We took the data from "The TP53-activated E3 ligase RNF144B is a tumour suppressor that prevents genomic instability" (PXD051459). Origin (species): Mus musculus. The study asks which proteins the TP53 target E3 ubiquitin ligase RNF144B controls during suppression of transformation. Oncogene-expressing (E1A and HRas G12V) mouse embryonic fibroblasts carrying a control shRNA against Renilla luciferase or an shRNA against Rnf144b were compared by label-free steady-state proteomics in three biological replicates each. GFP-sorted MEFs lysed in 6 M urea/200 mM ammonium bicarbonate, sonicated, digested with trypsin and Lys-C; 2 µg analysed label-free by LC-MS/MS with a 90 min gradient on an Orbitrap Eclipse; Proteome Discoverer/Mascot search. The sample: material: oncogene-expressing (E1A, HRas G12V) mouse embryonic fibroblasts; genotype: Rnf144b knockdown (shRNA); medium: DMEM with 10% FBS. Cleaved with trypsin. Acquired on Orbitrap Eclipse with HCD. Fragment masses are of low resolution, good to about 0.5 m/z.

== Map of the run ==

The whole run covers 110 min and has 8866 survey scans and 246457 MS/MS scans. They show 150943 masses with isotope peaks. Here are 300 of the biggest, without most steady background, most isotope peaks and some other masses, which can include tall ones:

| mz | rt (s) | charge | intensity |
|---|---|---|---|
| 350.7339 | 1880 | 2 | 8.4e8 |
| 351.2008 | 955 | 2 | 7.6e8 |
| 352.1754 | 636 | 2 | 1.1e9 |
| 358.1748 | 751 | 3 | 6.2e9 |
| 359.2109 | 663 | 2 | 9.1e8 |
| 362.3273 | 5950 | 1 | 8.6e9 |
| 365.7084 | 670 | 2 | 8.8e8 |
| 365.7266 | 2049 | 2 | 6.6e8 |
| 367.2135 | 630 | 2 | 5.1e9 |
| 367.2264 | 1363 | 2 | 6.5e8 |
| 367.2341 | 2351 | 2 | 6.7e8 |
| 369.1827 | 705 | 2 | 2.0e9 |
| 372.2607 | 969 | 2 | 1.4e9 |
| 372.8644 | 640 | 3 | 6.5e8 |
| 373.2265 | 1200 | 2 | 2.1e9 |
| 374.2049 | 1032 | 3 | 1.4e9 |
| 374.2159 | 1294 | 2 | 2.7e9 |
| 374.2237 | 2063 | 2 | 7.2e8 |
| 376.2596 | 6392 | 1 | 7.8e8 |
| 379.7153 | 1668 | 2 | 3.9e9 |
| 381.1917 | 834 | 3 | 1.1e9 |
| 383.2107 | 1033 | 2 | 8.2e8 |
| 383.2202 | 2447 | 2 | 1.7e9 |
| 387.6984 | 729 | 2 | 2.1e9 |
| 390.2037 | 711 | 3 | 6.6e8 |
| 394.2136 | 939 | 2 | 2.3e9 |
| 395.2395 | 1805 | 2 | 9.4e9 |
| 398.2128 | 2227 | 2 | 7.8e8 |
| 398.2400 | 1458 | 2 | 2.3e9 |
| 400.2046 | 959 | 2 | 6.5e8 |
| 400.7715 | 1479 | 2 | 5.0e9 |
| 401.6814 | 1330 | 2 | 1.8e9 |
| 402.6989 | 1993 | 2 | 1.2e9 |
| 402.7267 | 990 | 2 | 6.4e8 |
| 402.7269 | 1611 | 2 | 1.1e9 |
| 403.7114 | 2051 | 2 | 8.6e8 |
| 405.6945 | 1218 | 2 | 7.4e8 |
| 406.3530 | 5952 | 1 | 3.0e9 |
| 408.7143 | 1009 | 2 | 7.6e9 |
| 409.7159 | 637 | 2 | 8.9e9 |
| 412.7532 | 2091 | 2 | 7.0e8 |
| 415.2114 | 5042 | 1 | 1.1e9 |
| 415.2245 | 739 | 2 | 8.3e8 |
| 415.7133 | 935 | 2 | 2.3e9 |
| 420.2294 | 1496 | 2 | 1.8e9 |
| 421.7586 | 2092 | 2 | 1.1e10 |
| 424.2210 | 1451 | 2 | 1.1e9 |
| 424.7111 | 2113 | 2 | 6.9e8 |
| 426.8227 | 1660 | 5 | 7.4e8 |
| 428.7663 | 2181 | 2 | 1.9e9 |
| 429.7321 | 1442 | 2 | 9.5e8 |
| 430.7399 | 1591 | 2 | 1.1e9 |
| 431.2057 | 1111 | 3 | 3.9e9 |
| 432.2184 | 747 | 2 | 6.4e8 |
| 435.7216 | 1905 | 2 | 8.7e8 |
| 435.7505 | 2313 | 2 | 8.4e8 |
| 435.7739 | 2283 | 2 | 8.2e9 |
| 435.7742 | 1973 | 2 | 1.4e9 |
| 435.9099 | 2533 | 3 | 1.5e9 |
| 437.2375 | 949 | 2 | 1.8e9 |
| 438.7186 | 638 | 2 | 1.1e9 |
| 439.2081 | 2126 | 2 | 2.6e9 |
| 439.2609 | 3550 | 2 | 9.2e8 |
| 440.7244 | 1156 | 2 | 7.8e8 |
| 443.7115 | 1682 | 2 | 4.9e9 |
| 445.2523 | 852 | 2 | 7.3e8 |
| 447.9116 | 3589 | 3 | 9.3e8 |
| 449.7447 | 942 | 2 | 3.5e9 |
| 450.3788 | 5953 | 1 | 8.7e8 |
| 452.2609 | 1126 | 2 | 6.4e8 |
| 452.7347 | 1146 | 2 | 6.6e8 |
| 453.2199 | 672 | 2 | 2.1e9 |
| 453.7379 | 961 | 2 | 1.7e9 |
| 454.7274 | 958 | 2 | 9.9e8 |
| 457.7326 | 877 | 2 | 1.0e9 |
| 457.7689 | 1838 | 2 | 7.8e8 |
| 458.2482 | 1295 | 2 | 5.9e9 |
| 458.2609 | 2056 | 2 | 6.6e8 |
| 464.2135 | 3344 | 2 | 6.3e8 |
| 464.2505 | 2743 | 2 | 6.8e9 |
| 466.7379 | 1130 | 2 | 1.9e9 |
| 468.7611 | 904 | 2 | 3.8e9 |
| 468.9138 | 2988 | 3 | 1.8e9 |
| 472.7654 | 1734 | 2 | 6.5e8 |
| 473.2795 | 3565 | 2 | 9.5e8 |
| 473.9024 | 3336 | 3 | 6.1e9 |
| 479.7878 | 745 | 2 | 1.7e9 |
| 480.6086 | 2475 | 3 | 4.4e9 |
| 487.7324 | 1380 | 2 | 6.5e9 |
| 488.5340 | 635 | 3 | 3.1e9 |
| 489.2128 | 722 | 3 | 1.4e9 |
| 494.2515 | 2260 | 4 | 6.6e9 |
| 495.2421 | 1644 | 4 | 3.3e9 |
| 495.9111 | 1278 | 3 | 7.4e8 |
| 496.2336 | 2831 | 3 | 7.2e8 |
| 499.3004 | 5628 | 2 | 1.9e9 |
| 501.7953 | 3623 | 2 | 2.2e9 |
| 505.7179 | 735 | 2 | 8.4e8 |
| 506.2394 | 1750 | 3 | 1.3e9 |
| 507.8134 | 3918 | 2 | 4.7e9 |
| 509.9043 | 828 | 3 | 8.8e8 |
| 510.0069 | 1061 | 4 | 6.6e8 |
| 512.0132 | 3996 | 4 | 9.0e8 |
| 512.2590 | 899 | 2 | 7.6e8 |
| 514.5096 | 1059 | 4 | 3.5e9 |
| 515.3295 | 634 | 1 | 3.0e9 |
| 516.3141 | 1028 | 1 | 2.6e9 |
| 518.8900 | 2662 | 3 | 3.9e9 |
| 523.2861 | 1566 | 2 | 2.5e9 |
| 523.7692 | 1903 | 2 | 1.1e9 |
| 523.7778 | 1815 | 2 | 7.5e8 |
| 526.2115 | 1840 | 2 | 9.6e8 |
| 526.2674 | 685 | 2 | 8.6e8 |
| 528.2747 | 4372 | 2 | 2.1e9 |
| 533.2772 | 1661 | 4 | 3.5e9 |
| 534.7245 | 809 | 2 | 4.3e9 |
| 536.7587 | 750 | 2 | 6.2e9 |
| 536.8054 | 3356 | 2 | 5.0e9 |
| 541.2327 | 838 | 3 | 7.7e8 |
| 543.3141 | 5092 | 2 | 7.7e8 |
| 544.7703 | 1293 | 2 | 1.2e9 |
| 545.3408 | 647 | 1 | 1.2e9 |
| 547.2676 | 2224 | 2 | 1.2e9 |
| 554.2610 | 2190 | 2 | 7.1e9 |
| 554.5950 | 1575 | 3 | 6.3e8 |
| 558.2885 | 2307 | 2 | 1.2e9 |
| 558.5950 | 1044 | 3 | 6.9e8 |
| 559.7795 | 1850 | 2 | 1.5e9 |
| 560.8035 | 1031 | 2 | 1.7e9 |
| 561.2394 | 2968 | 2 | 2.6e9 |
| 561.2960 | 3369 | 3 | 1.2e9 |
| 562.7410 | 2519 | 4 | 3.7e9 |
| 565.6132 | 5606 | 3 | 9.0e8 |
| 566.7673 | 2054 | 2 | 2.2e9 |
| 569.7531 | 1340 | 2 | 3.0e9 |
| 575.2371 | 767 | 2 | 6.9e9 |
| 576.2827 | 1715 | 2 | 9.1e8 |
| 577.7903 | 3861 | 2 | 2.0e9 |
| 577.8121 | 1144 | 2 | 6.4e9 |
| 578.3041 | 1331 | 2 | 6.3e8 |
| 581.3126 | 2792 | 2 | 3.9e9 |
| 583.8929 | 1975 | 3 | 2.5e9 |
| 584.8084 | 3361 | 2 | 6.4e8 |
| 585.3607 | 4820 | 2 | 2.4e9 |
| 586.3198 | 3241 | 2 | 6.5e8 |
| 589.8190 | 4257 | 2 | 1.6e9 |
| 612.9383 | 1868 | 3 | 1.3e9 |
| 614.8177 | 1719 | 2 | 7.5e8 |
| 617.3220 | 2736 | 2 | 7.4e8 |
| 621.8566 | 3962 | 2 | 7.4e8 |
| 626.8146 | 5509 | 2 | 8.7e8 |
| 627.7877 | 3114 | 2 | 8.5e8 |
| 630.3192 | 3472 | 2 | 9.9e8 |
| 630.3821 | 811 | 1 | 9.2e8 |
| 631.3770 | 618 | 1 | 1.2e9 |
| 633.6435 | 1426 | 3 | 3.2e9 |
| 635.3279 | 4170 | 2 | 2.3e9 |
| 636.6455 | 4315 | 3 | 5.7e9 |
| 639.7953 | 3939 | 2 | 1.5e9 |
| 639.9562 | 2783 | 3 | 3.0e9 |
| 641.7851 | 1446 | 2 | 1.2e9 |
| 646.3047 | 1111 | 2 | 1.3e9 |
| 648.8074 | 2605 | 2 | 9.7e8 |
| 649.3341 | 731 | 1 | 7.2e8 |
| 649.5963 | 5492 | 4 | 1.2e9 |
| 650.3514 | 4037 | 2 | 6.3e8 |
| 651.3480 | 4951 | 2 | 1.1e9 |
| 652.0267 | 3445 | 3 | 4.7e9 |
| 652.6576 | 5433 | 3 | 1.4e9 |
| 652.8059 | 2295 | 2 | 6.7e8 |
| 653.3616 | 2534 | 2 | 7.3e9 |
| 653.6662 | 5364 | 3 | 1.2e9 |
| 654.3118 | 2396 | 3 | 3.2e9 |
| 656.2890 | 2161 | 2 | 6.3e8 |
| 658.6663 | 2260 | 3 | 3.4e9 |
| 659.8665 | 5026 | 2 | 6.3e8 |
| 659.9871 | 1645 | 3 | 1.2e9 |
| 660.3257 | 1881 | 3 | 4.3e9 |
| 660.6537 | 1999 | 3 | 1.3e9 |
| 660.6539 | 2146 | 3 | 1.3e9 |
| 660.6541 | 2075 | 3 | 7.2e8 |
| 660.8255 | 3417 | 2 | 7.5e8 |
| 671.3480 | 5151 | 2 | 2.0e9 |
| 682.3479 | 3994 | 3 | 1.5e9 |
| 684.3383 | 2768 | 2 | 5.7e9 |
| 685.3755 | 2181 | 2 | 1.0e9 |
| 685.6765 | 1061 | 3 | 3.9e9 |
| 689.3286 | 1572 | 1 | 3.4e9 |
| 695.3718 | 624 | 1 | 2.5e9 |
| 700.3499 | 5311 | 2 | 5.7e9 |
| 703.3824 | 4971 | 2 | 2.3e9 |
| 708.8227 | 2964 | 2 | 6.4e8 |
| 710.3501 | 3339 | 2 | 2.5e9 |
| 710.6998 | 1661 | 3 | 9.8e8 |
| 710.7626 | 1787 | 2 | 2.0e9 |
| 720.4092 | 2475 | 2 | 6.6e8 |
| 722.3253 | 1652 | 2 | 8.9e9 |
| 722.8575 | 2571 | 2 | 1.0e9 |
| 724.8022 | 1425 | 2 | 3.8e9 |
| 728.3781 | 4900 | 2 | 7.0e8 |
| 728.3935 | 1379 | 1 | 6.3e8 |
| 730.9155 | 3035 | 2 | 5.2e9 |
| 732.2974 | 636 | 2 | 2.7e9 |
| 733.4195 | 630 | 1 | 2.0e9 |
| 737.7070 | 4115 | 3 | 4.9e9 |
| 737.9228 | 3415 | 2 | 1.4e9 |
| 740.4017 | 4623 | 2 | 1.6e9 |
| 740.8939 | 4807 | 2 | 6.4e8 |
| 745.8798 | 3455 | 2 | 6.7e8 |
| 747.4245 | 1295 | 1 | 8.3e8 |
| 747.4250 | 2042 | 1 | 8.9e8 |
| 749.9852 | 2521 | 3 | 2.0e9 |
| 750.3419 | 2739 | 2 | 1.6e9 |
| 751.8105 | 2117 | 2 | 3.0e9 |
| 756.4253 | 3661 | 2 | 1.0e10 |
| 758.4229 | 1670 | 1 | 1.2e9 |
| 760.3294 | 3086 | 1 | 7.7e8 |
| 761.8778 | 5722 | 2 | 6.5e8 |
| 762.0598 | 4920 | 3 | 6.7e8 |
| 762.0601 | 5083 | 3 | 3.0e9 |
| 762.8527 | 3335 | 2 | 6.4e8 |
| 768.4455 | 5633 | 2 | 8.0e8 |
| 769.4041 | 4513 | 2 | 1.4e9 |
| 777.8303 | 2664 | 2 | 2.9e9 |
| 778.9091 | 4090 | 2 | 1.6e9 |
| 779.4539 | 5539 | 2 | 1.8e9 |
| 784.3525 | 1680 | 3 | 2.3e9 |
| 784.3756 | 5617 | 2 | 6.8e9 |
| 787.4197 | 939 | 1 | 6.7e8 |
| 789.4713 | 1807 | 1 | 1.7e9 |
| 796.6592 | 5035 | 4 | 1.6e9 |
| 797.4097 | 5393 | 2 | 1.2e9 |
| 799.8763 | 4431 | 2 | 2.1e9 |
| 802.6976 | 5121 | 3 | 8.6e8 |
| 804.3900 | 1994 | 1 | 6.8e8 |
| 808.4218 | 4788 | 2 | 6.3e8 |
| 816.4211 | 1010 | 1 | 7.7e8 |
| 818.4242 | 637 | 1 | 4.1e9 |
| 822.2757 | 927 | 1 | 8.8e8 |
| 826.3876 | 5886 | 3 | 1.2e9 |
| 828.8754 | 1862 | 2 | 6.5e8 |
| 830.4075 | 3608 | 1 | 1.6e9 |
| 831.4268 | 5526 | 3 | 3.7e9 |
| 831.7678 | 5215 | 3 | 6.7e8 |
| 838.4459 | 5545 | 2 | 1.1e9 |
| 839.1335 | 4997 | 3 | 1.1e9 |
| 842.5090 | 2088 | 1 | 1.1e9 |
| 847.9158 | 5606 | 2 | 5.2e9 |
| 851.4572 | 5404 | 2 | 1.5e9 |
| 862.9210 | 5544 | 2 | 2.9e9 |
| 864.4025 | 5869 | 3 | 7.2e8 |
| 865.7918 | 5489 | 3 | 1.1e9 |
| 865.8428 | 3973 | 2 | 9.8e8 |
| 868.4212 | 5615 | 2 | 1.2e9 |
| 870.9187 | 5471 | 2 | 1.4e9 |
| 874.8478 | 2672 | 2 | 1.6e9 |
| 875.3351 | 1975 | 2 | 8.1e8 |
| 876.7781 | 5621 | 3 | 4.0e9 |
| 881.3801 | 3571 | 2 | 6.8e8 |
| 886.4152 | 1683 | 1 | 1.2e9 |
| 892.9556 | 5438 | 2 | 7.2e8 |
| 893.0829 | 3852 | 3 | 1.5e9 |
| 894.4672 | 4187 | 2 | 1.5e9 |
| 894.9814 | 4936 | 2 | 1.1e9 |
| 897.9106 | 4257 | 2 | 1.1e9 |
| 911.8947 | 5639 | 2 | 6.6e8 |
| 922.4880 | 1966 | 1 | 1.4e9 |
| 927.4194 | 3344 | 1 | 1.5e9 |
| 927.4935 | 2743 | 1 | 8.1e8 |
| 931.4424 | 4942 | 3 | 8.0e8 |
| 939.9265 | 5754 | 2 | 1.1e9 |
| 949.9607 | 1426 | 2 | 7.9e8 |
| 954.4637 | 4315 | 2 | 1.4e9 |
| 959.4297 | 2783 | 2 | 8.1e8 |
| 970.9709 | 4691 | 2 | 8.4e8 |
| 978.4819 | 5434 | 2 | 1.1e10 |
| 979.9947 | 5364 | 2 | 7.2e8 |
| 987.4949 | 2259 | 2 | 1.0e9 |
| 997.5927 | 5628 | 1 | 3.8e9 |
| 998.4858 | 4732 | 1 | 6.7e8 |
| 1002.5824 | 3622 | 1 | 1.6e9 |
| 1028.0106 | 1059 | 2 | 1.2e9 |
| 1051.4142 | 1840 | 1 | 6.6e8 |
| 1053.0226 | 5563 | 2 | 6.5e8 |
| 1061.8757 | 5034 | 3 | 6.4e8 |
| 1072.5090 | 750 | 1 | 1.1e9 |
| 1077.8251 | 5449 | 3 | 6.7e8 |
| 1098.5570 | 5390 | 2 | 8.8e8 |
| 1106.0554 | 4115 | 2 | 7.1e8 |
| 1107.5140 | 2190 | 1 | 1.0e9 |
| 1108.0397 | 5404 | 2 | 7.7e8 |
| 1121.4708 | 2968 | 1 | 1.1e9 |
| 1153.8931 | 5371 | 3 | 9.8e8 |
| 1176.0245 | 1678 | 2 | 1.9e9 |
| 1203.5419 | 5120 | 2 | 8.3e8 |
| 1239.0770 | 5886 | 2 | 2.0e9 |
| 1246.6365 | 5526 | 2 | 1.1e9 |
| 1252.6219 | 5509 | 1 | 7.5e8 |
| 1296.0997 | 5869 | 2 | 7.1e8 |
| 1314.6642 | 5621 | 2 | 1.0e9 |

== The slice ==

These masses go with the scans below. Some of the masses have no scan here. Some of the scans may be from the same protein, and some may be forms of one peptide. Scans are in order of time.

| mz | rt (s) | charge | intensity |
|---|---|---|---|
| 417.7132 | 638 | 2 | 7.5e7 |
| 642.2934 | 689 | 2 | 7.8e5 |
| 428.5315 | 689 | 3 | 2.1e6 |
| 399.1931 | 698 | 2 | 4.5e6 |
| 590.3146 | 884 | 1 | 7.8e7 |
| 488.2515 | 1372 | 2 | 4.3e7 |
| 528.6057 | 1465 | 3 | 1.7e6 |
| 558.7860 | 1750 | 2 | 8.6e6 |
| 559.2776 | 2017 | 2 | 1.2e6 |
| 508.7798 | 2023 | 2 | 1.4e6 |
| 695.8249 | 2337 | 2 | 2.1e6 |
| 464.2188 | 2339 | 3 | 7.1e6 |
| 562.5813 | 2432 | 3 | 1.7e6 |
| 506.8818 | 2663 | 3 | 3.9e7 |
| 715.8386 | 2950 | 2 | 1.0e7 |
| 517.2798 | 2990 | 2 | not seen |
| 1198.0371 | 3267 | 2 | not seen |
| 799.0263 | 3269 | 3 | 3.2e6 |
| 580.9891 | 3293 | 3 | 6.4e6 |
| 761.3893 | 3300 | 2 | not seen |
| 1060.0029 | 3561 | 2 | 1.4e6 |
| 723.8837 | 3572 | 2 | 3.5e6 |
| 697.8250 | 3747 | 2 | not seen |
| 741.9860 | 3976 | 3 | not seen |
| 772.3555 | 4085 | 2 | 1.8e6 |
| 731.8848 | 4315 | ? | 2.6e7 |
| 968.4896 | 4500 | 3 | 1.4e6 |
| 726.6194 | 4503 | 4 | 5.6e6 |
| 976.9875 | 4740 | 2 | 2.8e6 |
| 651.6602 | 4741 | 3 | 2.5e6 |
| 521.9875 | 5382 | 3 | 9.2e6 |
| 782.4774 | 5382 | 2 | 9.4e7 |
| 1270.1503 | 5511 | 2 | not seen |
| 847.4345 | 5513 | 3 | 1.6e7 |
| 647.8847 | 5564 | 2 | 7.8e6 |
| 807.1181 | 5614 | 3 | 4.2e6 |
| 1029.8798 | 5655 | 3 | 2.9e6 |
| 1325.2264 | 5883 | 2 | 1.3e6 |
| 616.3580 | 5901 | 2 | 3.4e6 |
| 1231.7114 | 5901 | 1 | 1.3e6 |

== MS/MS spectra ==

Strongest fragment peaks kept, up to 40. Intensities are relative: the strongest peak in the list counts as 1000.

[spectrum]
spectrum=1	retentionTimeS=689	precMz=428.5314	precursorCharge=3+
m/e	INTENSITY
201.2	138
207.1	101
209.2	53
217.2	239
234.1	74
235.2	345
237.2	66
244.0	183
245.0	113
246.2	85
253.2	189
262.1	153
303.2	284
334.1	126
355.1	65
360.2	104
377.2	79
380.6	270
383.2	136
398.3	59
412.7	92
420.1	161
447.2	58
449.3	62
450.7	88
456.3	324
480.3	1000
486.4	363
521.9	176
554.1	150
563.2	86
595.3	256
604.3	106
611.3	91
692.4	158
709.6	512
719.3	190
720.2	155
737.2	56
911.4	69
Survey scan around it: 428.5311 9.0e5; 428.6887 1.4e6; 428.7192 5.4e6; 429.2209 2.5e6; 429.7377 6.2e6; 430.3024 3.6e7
Peak annotations:
486.4: y4
244.0: y4 2+
737.2: y7
412.7: y8 2+
911.4: y9
456.3: y9 2+
521.9: y10 2+
380.6: y11 3+
604.3: b7
360.2: y7-H2O 2+
447.2: y9-H2O 2+
355.1: b4-H2O
Best candidate: GSPMSSGGHPVDR
Certainty: 0.99
Runners-up: none close

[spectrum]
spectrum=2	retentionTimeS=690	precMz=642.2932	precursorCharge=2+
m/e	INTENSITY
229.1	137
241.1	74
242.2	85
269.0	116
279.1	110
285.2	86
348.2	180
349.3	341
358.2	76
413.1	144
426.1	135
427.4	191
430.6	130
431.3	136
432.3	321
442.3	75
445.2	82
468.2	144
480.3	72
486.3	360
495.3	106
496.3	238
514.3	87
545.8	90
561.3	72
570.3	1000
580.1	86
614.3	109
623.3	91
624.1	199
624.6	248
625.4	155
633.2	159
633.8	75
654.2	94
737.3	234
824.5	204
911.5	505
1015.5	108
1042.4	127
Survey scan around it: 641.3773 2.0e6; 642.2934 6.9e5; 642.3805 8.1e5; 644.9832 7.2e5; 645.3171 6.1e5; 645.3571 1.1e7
The same neutral mass as scan 1, in a different charge state and at about the same time. The peaks in common include scan 1's y4, y7 and y9.
Peak annotations:
486.3: y4
623.3: y5
737.3: y7
824.5: y8
911.5: y9
1042.4: y10
570.3: y11 2+
614.3: y12 2+
242.2: b3
468.2: y4-H2O
561.3: y11-H2O 2+
442.3: b5-H2O
432.3: a5
633.2: prec-H2O 2+
Best candidate: GSPMSSGGHPVDR
Certainty: 0.99
Runners-up: none close

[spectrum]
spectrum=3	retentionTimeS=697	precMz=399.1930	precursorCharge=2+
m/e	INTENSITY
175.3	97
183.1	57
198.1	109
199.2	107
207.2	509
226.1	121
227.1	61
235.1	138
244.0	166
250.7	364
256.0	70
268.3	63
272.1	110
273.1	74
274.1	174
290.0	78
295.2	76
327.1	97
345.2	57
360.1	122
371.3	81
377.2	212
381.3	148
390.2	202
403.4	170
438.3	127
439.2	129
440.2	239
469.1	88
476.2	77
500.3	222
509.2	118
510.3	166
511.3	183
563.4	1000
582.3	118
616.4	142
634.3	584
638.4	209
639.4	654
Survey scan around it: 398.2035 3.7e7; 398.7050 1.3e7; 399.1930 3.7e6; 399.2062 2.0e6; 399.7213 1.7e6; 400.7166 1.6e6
Peak annotations:
175.3: y1
290.0: y2
377.2: y3
476.2: y4
563.4: y5
634.3: y6
235.1: b2
272.1: y2-H2O
360.1: y3-NH3
403.4: b4-H2O
207.2: a2
390.2: prec-H2O 2+
Best candidate: YASVSDR
Certainty: 0.99
Runners-up: none close

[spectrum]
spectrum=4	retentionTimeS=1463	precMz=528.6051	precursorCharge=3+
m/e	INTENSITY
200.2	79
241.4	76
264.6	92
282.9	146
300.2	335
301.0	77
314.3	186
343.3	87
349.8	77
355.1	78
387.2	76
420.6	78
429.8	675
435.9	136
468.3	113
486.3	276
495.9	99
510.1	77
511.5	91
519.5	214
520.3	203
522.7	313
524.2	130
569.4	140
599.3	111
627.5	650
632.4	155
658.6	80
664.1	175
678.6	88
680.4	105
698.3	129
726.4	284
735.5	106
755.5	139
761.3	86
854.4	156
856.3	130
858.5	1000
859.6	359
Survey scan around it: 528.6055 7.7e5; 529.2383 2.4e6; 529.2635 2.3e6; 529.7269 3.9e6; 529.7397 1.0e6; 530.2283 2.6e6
Peak annotations:
343.3: y3
632.4: y6
761.3: y7
858.5: y8
429.8: y8 2+
264.6: b4 2+
627.5: b5
314.3: b5 2+
726.4: b6
420.6: y8-H2O 2+
599.3: a5
522.7: prec-H2O 3+
859.6: y8 isotope
Best candidate: ERNQVVPESDSPVK
Certainty: 0.99
Runners-up: none close

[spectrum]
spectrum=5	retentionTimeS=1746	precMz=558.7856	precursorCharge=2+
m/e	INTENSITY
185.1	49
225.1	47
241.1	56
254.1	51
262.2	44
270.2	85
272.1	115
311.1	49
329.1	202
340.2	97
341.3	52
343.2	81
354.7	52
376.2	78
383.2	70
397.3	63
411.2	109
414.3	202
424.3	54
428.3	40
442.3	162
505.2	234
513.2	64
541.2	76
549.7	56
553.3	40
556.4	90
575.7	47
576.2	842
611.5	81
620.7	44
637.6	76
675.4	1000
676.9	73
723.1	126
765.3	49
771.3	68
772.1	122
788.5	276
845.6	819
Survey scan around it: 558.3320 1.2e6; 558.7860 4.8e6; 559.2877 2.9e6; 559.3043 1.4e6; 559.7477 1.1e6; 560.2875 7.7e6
Peak annotations:
262.2: y2
376.2: y3
505.2: y4
576.2: y5
675.4: y6
788.5: y7
845.6: y8
272.1: b3
329.1: b4
442.3: b5
541.2: b6
254.1: b3-H2O
311.1: b4-H2O
424.3: b5-H2O
414.3: a5 or y8-H2O 2+
Best candidate: GDVGLVAENSR
Certainty: 0.99
Runners-up: none close

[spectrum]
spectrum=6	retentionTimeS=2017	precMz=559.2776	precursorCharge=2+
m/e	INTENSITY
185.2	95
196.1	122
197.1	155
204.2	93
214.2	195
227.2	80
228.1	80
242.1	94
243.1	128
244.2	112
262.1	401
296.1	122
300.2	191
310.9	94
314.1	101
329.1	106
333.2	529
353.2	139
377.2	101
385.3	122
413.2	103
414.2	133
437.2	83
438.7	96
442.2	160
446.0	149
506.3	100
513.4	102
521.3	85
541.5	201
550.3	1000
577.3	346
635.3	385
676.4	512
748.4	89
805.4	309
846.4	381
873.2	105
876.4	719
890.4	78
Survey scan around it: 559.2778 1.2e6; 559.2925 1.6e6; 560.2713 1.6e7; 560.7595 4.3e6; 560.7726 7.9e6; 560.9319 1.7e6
Against scan 5, this peptide measures about 0.98 Da heavier. Shared peaks include scan 5's b4, b5 and y2.
Peak annotations:
262.1: y2
377.2: y3
506.3: y4
577.3: y5
676.4: y6
846.4: y8
329.1: b4
442.2: b5
414.2: a5
550.3: prec-H2O 2+
Best candidate: GDVGLVAEN[+0.9840]SR
Certainty: 0.99
Runners-up: none close

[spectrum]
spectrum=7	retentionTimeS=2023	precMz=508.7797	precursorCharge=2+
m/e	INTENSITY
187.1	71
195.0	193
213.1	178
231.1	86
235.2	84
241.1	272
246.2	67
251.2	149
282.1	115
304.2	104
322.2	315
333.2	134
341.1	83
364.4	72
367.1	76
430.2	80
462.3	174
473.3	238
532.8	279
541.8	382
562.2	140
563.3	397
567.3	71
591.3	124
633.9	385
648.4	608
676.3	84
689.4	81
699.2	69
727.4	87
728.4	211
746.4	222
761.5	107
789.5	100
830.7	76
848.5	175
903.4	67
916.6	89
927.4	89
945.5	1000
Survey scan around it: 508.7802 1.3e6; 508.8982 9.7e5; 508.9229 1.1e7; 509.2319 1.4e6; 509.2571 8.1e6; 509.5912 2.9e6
Peak annotations:
563.3: y5
282.1: y5 2+
676.3: y6
367.1: y7 2+
830.7: y8
945.5: y9
473.3: y9 2+
187.1: b2
341.1: b4
648.4: b7
927.4: y9-H2O
727.4: b8-H2O
Best candidate: ADPGIPPPPR
Certainty: 0.99
Runners-up: none close

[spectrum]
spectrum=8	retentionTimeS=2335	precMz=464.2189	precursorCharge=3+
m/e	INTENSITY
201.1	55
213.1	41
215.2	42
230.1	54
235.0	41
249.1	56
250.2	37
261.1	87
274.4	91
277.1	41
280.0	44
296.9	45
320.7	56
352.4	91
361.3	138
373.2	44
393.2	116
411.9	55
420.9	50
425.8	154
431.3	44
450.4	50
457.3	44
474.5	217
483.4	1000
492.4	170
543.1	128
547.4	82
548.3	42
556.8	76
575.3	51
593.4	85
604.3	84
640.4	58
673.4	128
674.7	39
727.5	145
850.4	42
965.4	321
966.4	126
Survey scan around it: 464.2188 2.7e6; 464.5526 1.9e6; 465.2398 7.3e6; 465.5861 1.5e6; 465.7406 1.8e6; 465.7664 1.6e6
Peak annotations:
393.2: b3
492.4: b4
593.4: b5
361.3: b6 2+
850.4: b7
425.8: b7 2+
965.4: b8
483.4: b8 2+
556.8: b9 2+
261.1: y2-H2O
575.3: b5-H2O
352.4: b6-H2O 2+
966.4: b8 isotope
Best candidate: RVHVTQEDFEM
Certainty: 0.99
Runners-up: none close

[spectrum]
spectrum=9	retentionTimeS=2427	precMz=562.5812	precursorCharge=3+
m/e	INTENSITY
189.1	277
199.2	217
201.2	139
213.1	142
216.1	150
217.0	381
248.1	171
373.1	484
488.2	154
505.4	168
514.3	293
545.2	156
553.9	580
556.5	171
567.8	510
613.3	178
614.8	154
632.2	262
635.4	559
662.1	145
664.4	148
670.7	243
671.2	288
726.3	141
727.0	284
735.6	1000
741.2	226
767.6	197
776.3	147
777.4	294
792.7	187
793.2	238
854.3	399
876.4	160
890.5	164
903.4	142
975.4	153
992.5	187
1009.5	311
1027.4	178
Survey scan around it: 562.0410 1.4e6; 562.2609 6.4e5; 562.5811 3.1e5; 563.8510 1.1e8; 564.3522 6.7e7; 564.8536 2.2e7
Peak annotations:
373.1: y3
975.4: y8
635.4: y10 2+
671.2: y11 2+
735.6: y12 2+
793.2: y13 2+
217.0: b2
199.2: b2-H2O
189.1: a2
488.2: y4 or y8 2+
Best candidate: TDEAFFDSERDPEK
Certainty: 0.99
Runners-up: none close

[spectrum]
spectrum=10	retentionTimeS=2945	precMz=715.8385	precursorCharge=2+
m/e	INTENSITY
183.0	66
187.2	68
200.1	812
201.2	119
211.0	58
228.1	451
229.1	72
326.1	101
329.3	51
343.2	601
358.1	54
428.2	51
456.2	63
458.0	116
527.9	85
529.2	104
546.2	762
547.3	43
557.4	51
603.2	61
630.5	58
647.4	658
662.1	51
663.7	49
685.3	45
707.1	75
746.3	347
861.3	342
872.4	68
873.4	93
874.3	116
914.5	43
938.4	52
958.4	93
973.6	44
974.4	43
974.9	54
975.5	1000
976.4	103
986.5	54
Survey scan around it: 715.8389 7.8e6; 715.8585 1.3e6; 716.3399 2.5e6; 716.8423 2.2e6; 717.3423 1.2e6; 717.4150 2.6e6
Peak annotations:
546.2: y4
647.4: y5
746.3: y6
861.3: y7
975.5: y8
228.1: b2
343.2: b3
456.2: b4
685.3: b6
529.2: y4-NH3
958.4: y8-NH3
211.0: b2-NH3
326.1: b3-NH3
200.1: a2
428.2: a4
707.1: prec-H2O 2+
547.3: y4 isotope
976.4: y8 isotope
Best candidate: NIDINDVTPNC[+57.0215]R
Certainty: 0.99
Runners-up: none close

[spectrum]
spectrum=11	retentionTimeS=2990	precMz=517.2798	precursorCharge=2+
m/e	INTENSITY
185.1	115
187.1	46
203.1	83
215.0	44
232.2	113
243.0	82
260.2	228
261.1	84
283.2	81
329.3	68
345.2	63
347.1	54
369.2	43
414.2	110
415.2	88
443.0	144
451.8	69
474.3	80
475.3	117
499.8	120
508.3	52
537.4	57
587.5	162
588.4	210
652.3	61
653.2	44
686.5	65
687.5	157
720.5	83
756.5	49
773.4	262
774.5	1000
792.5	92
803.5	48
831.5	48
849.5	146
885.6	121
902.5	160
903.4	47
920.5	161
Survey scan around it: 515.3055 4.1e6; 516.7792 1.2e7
Peak annotations:
345.2: y3
474.3: y4
587.5: y5
686.5: y6
773.4: y7
260.2: b2
347.1: b3
756.5: y7-NH3
243.0: b2-NH3
329.3: b3-H2O
232.2: y2 or a2
Best candidate: MQSVIELGR at M+1
Certainty: 0.90
Runners-up: QDTTIQSLK - 0.05
The fragments do not clearly separate these candidates.

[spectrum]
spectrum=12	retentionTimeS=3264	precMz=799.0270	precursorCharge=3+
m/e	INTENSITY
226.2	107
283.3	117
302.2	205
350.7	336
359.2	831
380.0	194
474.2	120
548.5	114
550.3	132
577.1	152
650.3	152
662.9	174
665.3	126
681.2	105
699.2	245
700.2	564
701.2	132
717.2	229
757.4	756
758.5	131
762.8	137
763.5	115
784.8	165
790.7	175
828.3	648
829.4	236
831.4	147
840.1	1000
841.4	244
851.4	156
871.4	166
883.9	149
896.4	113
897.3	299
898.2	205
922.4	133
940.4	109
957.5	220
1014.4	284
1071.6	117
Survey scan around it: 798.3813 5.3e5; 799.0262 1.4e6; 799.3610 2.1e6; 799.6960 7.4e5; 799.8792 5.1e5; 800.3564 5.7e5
Peak annotations:
359.2: y3
474.2: y4
302.2: y5 2+
700.2: y6
350.7: y6 2+
757.4: y7
828.3: y8
957.5: y9
1014.4: y10
650.3: y13 2+
762.8: y15 2+
840.1: y17 2+
717.2: b8
871.4: b10
940.4: y9-NH3 or a11
701.2: y6 isotope
758.5: y7 isotope
829.4: y8 isotope
Best candidate: SGIGTGDEPGPQGLN[+0.9840]GEAGPEDPSR
Certainty: 0.40
Runners-up: none close

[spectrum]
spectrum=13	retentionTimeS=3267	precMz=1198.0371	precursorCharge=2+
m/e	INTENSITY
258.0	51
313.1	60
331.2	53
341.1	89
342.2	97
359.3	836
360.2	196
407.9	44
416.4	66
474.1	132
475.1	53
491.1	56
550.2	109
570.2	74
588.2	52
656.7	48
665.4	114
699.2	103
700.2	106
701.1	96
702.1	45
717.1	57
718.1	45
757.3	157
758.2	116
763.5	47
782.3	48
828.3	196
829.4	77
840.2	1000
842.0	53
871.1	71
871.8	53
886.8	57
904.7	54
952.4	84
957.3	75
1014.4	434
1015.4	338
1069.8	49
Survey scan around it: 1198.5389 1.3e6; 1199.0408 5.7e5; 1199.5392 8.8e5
Peak annotations:
359.3: y3
474.1: y4
700.2: y6
757.3: y7
828.3: y8
957.3: y9
1014.4: y10
840.2: y17 2+
258.0: b3
416.4: b5
588.2: b7
717.1: b8
871.1: b10
341.1: y3-H2O
342.2: y3-NH3
570.2: b7-H2O
699.2: b8-H2O
360.2: y3 isotope
475.1: y4 isotope
829.4: y8 isotope
1015.4: y10 isotope
Best candidate: SGIGTGDEPGPQGLN[+0.9840]GEAGPEDPSR
Certainty: 0.40
Runners-up: none close

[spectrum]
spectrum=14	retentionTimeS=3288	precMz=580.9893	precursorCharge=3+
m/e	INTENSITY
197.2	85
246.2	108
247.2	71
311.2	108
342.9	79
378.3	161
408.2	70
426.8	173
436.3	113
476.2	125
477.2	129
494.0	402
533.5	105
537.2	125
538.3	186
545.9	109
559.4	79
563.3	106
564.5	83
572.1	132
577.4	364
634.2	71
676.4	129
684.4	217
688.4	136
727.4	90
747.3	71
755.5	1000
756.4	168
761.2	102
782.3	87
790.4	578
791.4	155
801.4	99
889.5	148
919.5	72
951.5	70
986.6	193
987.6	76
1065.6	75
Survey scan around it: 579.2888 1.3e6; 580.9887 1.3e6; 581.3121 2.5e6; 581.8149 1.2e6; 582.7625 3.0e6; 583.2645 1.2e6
Peak annotations:
246.2: y2
577.4: y5
676.4: y6
790.4: y7
889.5: y8
986.6: y9
494.0: y9 2+
684.4: b7
342.9: b7 2+
755.5: b8
378.3: b8 2+
426.8: b9 2+
951.5: b10
1065.6: b11
533.5: b11 2+
559.4: y5-H2O
436.3: y8-H2O 2+
476.2: y4 or b10 2+
756.4: b8 isotope
791.4: y7 isotope
987.6: y9 isotope
Best candidate: PGMVVTVAPVNVTTEVK
Certainty: 0.99
Runners-up: none close

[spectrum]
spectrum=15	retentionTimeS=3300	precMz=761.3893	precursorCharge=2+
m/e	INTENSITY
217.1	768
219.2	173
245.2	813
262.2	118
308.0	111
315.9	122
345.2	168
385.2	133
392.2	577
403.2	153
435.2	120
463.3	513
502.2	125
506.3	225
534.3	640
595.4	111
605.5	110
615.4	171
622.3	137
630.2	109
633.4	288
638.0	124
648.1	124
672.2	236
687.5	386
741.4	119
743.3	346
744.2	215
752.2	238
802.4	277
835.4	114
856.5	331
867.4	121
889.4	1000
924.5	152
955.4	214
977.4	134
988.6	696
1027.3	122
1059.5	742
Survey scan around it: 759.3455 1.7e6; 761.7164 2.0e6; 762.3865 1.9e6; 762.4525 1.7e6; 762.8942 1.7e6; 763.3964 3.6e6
Peak annotations:
403.2: y3
502.2: y4
687.5: y6
802.4: y7
889.4: y8
988.6: y9
1059.5: y10
245.2: b2
392.2: b3
463.3: b4
534.3: b5
633.4: b6
835.4: b8
385.2: y3-H2O
615.4: b6-H2O
217.1: a2
435.2: a4
506.3: a5
Best candidate: PFFAAVSDGQVQQK
Certainty: 0.99
Runners-up: none close

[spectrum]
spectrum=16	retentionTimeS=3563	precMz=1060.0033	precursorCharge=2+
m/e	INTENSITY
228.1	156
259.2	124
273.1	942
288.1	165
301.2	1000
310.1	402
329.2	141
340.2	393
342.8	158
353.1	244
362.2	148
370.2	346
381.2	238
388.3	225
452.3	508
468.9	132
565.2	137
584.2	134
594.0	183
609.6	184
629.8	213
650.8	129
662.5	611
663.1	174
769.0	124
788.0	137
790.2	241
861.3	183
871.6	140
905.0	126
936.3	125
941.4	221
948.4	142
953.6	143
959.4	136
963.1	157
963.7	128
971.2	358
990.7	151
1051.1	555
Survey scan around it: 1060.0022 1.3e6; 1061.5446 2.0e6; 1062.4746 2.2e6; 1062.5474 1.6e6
Peak annotations:
310.1: y2
381.2: y3
452.3: y4
662.5: y6
861.3: y8
990.7: y9
301.2: b2
388.3: b3
971.2: b8
629.8: b11 2+
370.2: b3-H2O
953.6: b8-H2O
273.1: a2
565.2: y5 or b10 2+
1051.1: prec-H2O 2+
Best candidate: HYSPEDELSAEAQPIAAYK
Certainty: 0.99
Runners-up: none close

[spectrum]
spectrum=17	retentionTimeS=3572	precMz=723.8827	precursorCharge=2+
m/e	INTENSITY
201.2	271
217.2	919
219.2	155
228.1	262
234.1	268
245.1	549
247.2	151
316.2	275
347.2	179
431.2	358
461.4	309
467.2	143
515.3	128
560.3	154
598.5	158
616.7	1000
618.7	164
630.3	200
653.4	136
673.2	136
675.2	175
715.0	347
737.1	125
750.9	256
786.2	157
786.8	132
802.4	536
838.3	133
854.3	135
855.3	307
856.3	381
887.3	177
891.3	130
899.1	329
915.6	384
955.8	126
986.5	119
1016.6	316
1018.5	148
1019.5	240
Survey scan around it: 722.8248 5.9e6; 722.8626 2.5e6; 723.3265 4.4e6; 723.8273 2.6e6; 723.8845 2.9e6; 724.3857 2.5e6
Peak annotations:
234.1: y2
347.2: y3
461.4: y4
560.3: y5
802.4: y7
915.6: y8
1016.6: y9
245.1: b2
316.2: b3
431.2: b4
887.3: b8
986.5: b9
228.1: b2-NH3
217.2: a2
715.0: prec-H2O 2+
Best candidate: PFADTLNQVNISK
Certainty: 0.99
Runners-up: none close

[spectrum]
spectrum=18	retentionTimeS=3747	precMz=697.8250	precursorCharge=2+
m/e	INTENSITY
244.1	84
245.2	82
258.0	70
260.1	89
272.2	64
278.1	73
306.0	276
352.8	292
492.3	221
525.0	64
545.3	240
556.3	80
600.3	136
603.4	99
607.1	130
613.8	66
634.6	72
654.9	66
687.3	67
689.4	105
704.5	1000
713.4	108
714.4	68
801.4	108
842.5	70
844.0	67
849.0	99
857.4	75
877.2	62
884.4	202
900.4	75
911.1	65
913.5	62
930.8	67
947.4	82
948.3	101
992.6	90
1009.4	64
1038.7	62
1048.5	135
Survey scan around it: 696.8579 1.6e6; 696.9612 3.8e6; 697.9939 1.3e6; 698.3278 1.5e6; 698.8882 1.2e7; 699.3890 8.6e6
Peak annotations:
272.2: y2
704.5: y5
352.8: y5 2+
992.6: y7
613.8: y9 2+
306.0: b3
877.2: b7
278.1: a3
545.3: b5-H2O or y8 2+
Best candidate: [-17.0265]-QGHPC[+57.0215]QWVFPR
Certainty: 0.99
Runners-up: none close

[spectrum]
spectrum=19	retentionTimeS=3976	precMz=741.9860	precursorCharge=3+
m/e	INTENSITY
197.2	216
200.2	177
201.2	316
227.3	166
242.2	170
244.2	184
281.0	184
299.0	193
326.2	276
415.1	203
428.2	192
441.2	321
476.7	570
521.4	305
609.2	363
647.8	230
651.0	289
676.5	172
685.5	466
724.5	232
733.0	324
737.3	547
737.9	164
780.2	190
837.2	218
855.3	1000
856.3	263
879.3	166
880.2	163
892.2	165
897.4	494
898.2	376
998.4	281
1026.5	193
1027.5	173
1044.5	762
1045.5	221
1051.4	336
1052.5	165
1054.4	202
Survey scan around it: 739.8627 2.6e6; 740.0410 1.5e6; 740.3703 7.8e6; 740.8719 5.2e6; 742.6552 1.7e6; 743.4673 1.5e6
Peak annotations:
521.4: y4
737.3: y6
897.4: y7
1044.5: y8
685.5: y11 2+
892.2: y15 2+
326.2: b3
441.2: b4
609.2: b6
855.3: b8
428.2: b8 2+
476.7: b9 2+
1051.4: b10
1026.5: y8-H2O
676.5: y11-H2O 2+
837.2: b8-H2O
197.2: a2
856.3: b8 isotope
1045.5: y8 isotope
1052.5: b10 isotope
Best candidate: SHTDPAMDPVEFC[+57.0215]SEAFQR
Certainty: 0.99
Runners-up: none close

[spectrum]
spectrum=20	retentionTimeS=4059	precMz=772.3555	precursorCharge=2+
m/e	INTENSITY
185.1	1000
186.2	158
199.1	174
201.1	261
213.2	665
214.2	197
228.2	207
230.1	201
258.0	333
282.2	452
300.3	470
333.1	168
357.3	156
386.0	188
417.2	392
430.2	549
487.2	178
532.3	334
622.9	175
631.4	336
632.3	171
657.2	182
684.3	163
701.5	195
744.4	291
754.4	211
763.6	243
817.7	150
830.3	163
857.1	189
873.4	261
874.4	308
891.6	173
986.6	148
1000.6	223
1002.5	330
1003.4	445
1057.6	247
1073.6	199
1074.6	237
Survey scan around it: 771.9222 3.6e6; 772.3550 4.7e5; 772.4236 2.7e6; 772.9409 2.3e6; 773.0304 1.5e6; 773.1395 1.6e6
Peak annotations:
333.1: y2
430.2: y3
701.5: y6
1000.6: y9
1057.6: y10
258.0: b2
487.2: b4
230.1: a2
754.4: b7-H2O or y7-H2O
763.6: prec-H2O 2+
Best candidate: PC[+57.0215]NDGPMASALPWK
Certainty: 0.85
Runners-up: none close

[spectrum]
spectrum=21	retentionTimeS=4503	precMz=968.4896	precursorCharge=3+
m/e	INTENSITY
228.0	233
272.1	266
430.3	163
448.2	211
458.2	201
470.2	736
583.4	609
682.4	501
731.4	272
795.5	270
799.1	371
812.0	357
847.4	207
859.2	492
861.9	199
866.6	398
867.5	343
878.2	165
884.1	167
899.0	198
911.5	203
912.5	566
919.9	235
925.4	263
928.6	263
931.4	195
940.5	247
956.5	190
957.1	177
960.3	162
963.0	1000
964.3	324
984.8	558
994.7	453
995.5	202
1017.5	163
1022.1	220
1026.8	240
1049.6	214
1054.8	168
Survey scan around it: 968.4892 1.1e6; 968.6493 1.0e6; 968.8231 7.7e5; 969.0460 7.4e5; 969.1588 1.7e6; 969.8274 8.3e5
Peak annotations:
470.2: y4
583.4: y5
682.4: y6
795.5: y7
866.6: y8
994.7: y9
799.1: y14 2+
984.8: y17 2+
859.2: y22 3+
899.0: b16 2+
1054.8: b19 2+
458.2: b5-H2O
448.2: a5
272.1: y2 or b3
878.2: y23 3+ or b24 3+
1049.6: b10 or y18 2+
995.5: y9 isotope
Best candidate: LGTGFSDEELEEHHQSLQALVLPTPR
Certainty: 0.90
Runners-up: none close

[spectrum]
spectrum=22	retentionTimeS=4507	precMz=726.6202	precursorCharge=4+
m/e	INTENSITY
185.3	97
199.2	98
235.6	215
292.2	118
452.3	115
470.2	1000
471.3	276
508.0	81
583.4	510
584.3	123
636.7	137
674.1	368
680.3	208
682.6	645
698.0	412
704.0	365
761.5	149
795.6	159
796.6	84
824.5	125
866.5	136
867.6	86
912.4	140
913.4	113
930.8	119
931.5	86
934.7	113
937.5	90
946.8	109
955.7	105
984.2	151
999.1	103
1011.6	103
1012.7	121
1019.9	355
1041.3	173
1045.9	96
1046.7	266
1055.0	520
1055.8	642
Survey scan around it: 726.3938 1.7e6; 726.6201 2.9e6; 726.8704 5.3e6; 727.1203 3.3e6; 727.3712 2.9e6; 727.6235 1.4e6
Same neutral mass as scan 21, in a different charge state and at about the same time. The peaks in common include that scan's b19 2+, y4, y5, y6, y7 and y8.
Peak annotations:
470.2: y4
235.6: y4 2+
583.4: y5
292.2: y5 2+
682.6: y6
795.6: y7
866.5: y8
955.7: b17 2+
1019.9: b18 2+
680.3: b18 3+
1055.0: b19 2+
704.0: b19 3+
452.3: y4-H2O
471.3: y4 isotope
584.3: y5 isotope
796.6: y7 isotope
867.6: y8 isotope
Best candidate: LGTGFSDEELEEHHQSLQALVLPTPR
Certainty: 0.90
Runners-up: none close

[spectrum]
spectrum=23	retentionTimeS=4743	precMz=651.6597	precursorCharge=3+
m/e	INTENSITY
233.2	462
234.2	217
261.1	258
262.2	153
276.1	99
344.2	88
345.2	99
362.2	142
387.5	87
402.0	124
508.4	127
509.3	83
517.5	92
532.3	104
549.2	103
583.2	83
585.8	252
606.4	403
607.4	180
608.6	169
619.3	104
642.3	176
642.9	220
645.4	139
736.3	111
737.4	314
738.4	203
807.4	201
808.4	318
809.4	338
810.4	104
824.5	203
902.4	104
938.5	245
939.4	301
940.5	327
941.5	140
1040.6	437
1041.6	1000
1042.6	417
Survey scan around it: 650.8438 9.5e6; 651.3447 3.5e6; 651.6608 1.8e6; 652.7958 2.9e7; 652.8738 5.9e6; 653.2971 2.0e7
Peak annotations:
402.0: y3
549.2: y4
606.4: y5
737.4: y6
824.5: y7
938.5: y8
276.1: b2
532.3: b4
645.4: b5
902.4: b7
508.4: b8 2+
807.4: y7-NH3
607.4: y5 isotope
Best candidate: FQQQLEQLNSMGFINR
Certainty: 0.95
Runners-up: none close

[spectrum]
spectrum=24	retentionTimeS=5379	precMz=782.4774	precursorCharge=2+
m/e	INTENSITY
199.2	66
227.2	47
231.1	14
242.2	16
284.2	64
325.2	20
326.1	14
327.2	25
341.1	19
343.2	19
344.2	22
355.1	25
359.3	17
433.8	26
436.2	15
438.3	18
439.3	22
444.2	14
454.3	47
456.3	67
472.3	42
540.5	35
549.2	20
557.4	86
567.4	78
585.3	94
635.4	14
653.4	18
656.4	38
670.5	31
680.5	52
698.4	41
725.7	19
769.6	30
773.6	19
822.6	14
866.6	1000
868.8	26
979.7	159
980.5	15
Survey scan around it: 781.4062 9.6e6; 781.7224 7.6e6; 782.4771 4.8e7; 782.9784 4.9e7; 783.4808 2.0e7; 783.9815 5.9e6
Peak annotations:
359.3: y3
557.4: y5
656.4: y6
769.6: y7
866.6: y8
433.8: y8 2+
979.7: y9
227.2: b2
284.2: b3
585.3: b6
698.4: b7
567.4: b6-H2O
680.5: b7-H2O
199.2: a2
327.2: a4
670.5: a7
980.5: y9 isotope
Best candidate: LLGATELPIVTPALR
Certainty: 0.99
Runners-up: none close

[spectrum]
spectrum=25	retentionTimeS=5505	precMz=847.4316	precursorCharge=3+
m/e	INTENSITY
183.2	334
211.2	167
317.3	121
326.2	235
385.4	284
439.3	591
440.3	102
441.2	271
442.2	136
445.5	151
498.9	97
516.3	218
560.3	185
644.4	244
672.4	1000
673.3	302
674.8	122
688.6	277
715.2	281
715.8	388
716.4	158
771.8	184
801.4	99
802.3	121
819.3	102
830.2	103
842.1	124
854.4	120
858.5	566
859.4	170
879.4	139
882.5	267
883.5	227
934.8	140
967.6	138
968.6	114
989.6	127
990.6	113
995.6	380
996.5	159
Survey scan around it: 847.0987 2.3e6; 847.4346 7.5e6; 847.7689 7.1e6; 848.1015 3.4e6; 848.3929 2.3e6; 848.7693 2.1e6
Peak annotations:
317.3: y3
560.3: y5
688.6: y6
801.4: y7
858.5: y8
989.6: y9
715.8: y13 2+
934.8: y17 2+
516.3: b4
672.4: b6
385.4: b7 2+
882.5: b8
995.6: b9
644.4: a6
967.6: a9
673.3: b6 isotope
859.4: y8 isotope
996.5: b9 isotope
Best candidate: RFPDGVPLLDPIDDMGIQDQGLK at M+1
Certainty: 0.85
Runners-up: none close

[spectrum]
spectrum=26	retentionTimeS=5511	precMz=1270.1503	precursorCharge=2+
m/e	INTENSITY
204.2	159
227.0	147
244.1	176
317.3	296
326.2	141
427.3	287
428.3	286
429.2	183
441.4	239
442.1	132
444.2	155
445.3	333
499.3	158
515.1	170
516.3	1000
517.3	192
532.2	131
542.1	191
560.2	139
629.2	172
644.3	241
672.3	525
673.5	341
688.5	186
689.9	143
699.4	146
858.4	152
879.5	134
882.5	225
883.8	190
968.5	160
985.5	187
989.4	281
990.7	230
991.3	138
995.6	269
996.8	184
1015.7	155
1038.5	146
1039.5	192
Peak annotations:
317.3: y3
445.3: y4
560.2: y5
688.5: y6
858.4: y8
989.4: y9
516.3: b4
672.3: b6
882.5: b8
995.6: b9
990.7: b18 2+
427.3: y4-H2O
499.3: b4-NH3
644.3: a6
517.3: b4 isotope
Best candidate: RFPDGVPLLDPIDDMGIQDQGLK
Certainty: 0.90
Runners-up: none close

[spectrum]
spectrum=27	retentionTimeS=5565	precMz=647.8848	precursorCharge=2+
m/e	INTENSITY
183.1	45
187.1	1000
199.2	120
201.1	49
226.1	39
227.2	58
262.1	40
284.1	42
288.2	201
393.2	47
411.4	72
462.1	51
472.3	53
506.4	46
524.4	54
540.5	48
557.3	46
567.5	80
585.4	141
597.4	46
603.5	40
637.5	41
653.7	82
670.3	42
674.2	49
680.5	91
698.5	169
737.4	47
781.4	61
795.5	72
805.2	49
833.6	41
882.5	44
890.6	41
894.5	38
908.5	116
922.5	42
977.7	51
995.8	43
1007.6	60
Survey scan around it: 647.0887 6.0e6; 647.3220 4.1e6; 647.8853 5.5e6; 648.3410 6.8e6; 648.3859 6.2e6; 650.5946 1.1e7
Relative to scan 24, this peptide measures about 269.19 Da lighter. Shared peaks include scan 24's b2, b3, b6 and b7. Shifted by that mass: that scan's y5 to 288.2 (y3 here), y8 to 597.4 (y6 here).
Peak annotations:
187.1: y2
288.2: y3
597.4: y6
227.2: b2
284.1: b3
585.4: b6
698.5: b7
795.5: b8
908.5: b9
1007.6: b10
922.5: y9-H2O
567.5: b6-H2O
680.5: b7-H2O
890.6: b9-H2O
199.2: a2
557.3: a6
Best candidate: LLGATELPIVTPA
Certainty: 0.99
Runners-up: none close

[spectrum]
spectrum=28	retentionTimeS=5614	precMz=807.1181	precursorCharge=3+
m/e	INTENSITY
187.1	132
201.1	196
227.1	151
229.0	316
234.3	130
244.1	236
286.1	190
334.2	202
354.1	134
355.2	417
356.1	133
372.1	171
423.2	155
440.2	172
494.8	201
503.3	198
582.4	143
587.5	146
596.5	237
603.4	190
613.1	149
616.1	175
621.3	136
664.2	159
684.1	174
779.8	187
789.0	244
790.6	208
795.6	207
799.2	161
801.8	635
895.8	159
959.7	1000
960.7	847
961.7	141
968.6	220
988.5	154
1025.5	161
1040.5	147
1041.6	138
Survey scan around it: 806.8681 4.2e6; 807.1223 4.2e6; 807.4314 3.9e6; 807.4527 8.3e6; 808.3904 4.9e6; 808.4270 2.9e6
Peak annotations:
234.3: y2
503.3: y5
959.7: y9
790.6: y15 2+
244.1: b2
372.1: b3
613.1: b5
596.5: b10 2+
779.8: b14 2+
227.1: b2-NH3
354.1: b3-H2O
355.2: b3-NH3
356.1: b3-NH3 isotope
Best candidate: QDQIQQVVN[+0.9840]HGLVPFLVGVLSK
Certainty: 0.40
Runners-up: none close

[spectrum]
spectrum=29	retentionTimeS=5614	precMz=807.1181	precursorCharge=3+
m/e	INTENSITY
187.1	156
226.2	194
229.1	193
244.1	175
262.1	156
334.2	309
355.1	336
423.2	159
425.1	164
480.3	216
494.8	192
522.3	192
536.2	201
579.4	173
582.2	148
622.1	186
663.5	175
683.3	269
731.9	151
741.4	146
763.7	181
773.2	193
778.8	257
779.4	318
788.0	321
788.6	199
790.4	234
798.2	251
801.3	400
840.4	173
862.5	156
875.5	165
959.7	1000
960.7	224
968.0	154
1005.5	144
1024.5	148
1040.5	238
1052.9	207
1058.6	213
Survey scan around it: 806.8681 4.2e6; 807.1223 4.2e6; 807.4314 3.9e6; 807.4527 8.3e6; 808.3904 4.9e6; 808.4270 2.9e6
Peak annotations:
862.5: y8
959.7: y9
480.3: y9 2+
1058.6: y10
683.3: y13 2+
790.4: y15 2+
968.0: y18 2+
1024.5: y19 2+
244.1: b2
741.4: b6
779.4: b14 2+
731.9: y14-H2O 2+
226.2: b2-H2O
355.1: b3-NH3
840.4: b7 or y16 2+
801.3: prec-H2O 3+
960.7: y9 isotope
Best candidate: QDQIQQVVN[+0.9840]HGLVPFLVGVLSK
Certainty: 0.85
Runners-up: none close

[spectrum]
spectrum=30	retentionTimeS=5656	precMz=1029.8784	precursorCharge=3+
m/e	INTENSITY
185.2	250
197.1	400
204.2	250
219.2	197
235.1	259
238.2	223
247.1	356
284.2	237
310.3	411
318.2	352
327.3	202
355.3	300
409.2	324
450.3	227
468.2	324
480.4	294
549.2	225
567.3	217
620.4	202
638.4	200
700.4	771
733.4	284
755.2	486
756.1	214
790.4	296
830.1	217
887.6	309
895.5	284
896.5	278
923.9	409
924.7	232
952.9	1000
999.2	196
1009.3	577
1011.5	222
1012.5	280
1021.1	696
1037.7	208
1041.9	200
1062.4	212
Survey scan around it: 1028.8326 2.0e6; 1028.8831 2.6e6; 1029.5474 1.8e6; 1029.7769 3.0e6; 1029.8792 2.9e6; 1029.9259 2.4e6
Peak annotations:
700.4: y6
923.9: y17 2+
952.9: y18 2+
1009.3: y19 2+
355.3: b4
468.2: b5
567.3: b6
284.2: b6 2+
638.4: b7
238.2: b3-H2O
450.3: b5-H2O
549.2: b6-H2O
620.4: b7-H2O
733.4: b8-H2O
327.3: a4
895.5: y16 2+ or a10
Best candidate: GTPVLVALGDFLGGPLAPHPYQGEPPSMLR at M+1
Certainty: 0.90
Runners-up: none close

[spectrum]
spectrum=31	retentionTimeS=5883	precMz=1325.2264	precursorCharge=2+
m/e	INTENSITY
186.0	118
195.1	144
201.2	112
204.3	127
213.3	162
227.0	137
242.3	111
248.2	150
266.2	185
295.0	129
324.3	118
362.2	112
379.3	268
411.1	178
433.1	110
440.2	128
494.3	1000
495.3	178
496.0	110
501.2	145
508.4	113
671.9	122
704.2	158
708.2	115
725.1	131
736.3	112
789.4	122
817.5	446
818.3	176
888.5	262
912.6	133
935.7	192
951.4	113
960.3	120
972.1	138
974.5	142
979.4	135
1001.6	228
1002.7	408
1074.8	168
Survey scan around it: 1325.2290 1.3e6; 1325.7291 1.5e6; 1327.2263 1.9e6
Peak annotations:
508.4: y4
195.1: b2
266.2: b3
379.3: b4
494.3: b5
817.5: b8
888.5: b9
1001.6: b10
248.2: b3-H2O
495.3: b5 isotope
818.3: b8 isotope
Best candidate: HGAIDPLLALLAVPDLSTLAC[+57.0215]GYLR
Certainty: 0.90
Runners-up: none close

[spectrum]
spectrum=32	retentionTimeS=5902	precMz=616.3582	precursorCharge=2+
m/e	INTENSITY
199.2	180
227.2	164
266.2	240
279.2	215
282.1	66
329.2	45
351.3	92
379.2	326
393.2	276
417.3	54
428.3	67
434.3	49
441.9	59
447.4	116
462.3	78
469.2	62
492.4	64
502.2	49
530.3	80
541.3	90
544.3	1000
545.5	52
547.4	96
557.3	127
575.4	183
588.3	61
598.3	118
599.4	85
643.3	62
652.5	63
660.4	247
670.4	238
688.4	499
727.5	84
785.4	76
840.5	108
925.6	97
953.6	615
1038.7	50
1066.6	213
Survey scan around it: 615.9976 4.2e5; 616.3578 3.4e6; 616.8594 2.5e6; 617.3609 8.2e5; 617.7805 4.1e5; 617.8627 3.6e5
Peak annotations:
279.2: y2
447.4: y4
544.3: y5
227.2: b2
575.4: b6
688.4: b7
785.4: b8
953.6: b10
1066.6: b11
840.5: y9-H2O
557.3: b6-H2O
670.4: b7-H2O
199.2: a2
547.4: a6
660.4: a7
1038.7: a11
545.5: y5 isotope
Best candidate: LLFGSGLPPALF
Certainty: 0.99
Runners-up: none close

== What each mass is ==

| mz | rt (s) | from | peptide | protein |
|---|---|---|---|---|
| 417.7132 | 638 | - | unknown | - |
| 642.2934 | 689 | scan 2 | GSPMSSGGHPVDR | Uncharacterized protein FLJ45252 homolog (Q6PIU9) |
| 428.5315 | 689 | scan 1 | GSPMSSGGHPVDR | Uncharacterized protein FLJ45252 homolog (Q6PIU9) |
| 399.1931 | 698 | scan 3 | YASVSDR | Washc5 |
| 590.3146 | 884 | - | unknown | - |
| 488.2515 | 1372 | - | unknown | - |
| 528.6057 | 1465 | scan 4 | ERNQVVPESDSPVK | Lig1 |
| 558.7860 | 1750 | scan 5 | GDVGLVAENSR | Lig1 |
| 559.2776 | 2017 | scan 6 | GDVGLVAEN[+0.9840]SR | Lig1 |
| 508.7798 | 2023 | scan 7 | ADPGIPPPPR | Eps8 |
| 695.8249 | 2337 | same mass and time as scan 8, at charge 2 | RVHVTQEDFEM | Psmc5 |
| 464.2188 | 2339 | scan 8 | RVHVTQEDFEM | Psmc5 |
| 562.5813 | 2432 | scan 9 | TDEAFFDSERDPEK | Heatr1 |
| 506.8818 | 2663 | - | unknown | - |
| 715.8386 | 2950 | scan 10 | NIDINDVTPNC[+57.0215]R | Psmc5 |
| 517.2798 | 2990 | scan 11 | MQSVIELGR at M+1 | Iars1 |
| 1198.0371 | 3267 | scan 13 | SGIGTGDEPGPQGLN[+0.9840]GEAGPEDPSR (only a guess) | Ppm1g, if the peptide is right |
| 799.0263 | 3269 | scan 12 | SGIGTGDEPGPQGLN[+0.9840]GEAGPEDPSR (only a guess) | Ppm1g, if the peptide is right |
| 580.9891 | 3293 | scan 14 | PGMVVTVAPVNVTTEVK | a variant or close relative of Eef1a1 |
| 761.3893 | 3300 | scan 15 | PFFAAVSDGQVQQK | Heatr1 |
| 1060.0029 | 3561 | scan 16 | HYSPEDELSAEAQPIAAYK | Uncharacterized protein FLJ45252 homolog (Q6PIU9) |
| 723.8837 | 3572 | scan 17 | PFADTLNQVNISK | Heatr1 |
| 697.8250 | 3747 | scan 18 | [-17.0265]-QGHPC[+57.0215]QWVFPR | Rnf213 |
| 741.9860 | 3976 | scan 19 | SHTDPAMDPVEFC[+57.0215]SEAFQR | Rnf213 |
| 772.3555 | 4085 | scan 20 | PC[+57.0215]NDGPMASALPWK | Psmg2 |
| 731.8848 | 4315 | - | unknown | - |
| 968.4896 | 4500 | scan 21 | LGTGFSDEELEEHHQSLQALVLPTPR | Lig1 |
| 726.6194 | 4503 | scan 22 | LGTGFSDEELEEHHQSLQALVLPTPR | Lig1 |
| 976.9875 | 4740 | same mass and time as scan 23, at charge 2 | FQQQLEQLNSMGFINR | Ubqln4 |
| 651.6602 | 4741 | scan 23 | FQQQLEQLNSMGFINR | Ubqln4 |
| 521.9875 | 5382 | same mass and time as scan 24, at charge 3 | LLGATELPIVTPALR | Kpna2 |
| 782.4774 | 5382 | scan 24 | LLGATELPIVTPALR | Kpna2 |
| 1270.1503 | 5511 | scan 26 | RFPDGVPLLDPIDDMGIQDQGLK | Mtrex |
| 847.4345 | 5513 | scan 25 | RFPDGVPLLDPIDDMGIQDQGLK at M+1 | Mtrex |
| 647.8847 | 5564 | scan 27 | LLGATELPIVTPA | Kpna2 |
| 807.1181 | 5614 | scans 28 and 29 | QDQIQQVVN[+0.9840]HGLVPFLVGVLSK | Kpna2 |
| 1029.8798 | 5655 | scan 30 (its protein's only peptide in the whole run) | GTPVLVALGDFLGGPLAPHPYQGEPPSMLR at M+1 | Klhl42 (rests on one peptide) |
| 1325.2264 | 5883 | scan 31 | HGAIDPLLALLAVPDLSTLAC[+57.0215]GYLR | Kpna2 |
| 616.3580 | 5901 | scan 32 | LLFGSGLPPALF | Psmg2 |
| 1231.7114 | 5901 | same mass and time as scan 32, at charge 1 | LLFGSGLPPALF | Psmg2 |

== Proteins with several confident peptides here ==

- Scans 1, 2 and 16: 2 peptides of Uncharacterized protein FLJ45252 homolog (Q6PIU9). These scans cover residues 247-259 and 290-308 of its 354 residues.
- Scans 4, 5, 6, 21 and 22: 3 peptides of DNA ligase 1 (Lig1, P37913). These scans cover residues 41-54, 375-385 and 794-819 of its 916 residues.
- Scans 8 and 10: 2 peptides of 26S proteasome regulatory subunit 8 (Psmc5, P62196). These scans cover residues 102-113 and 375-385 of its 406 residues.
- Scans 9, 15 and 17: 3 peptides of HEAT repeat-containing protein 1 (Heatr1, G3X9B1). These scans cover residues 1113-1126 and 1960-1986 of its 2143 residues.
- Scans 18 and 19: 2 peptides of E3 ubiquitin-protein ligase RNF213 (Rnf213, E9Q555). These scans cover residues 2109-2127 and 4247-4257 of its 5148 residues.
- Scans 20 and 32: 2 peptides of Proteasome assembly chaperone 2 (Psmg2, Q9EST4). These scans cover residues 233-246 and 253-264 of its 264 residues.
- Scans 24, 27, 29 and 31: 4 peptides of Importin subunit alpha-1 (Kpna2, P52293). These scans cover residues 203-227, 301-315 and 367-388 of its 529 residues. Scan 28 may belong here too.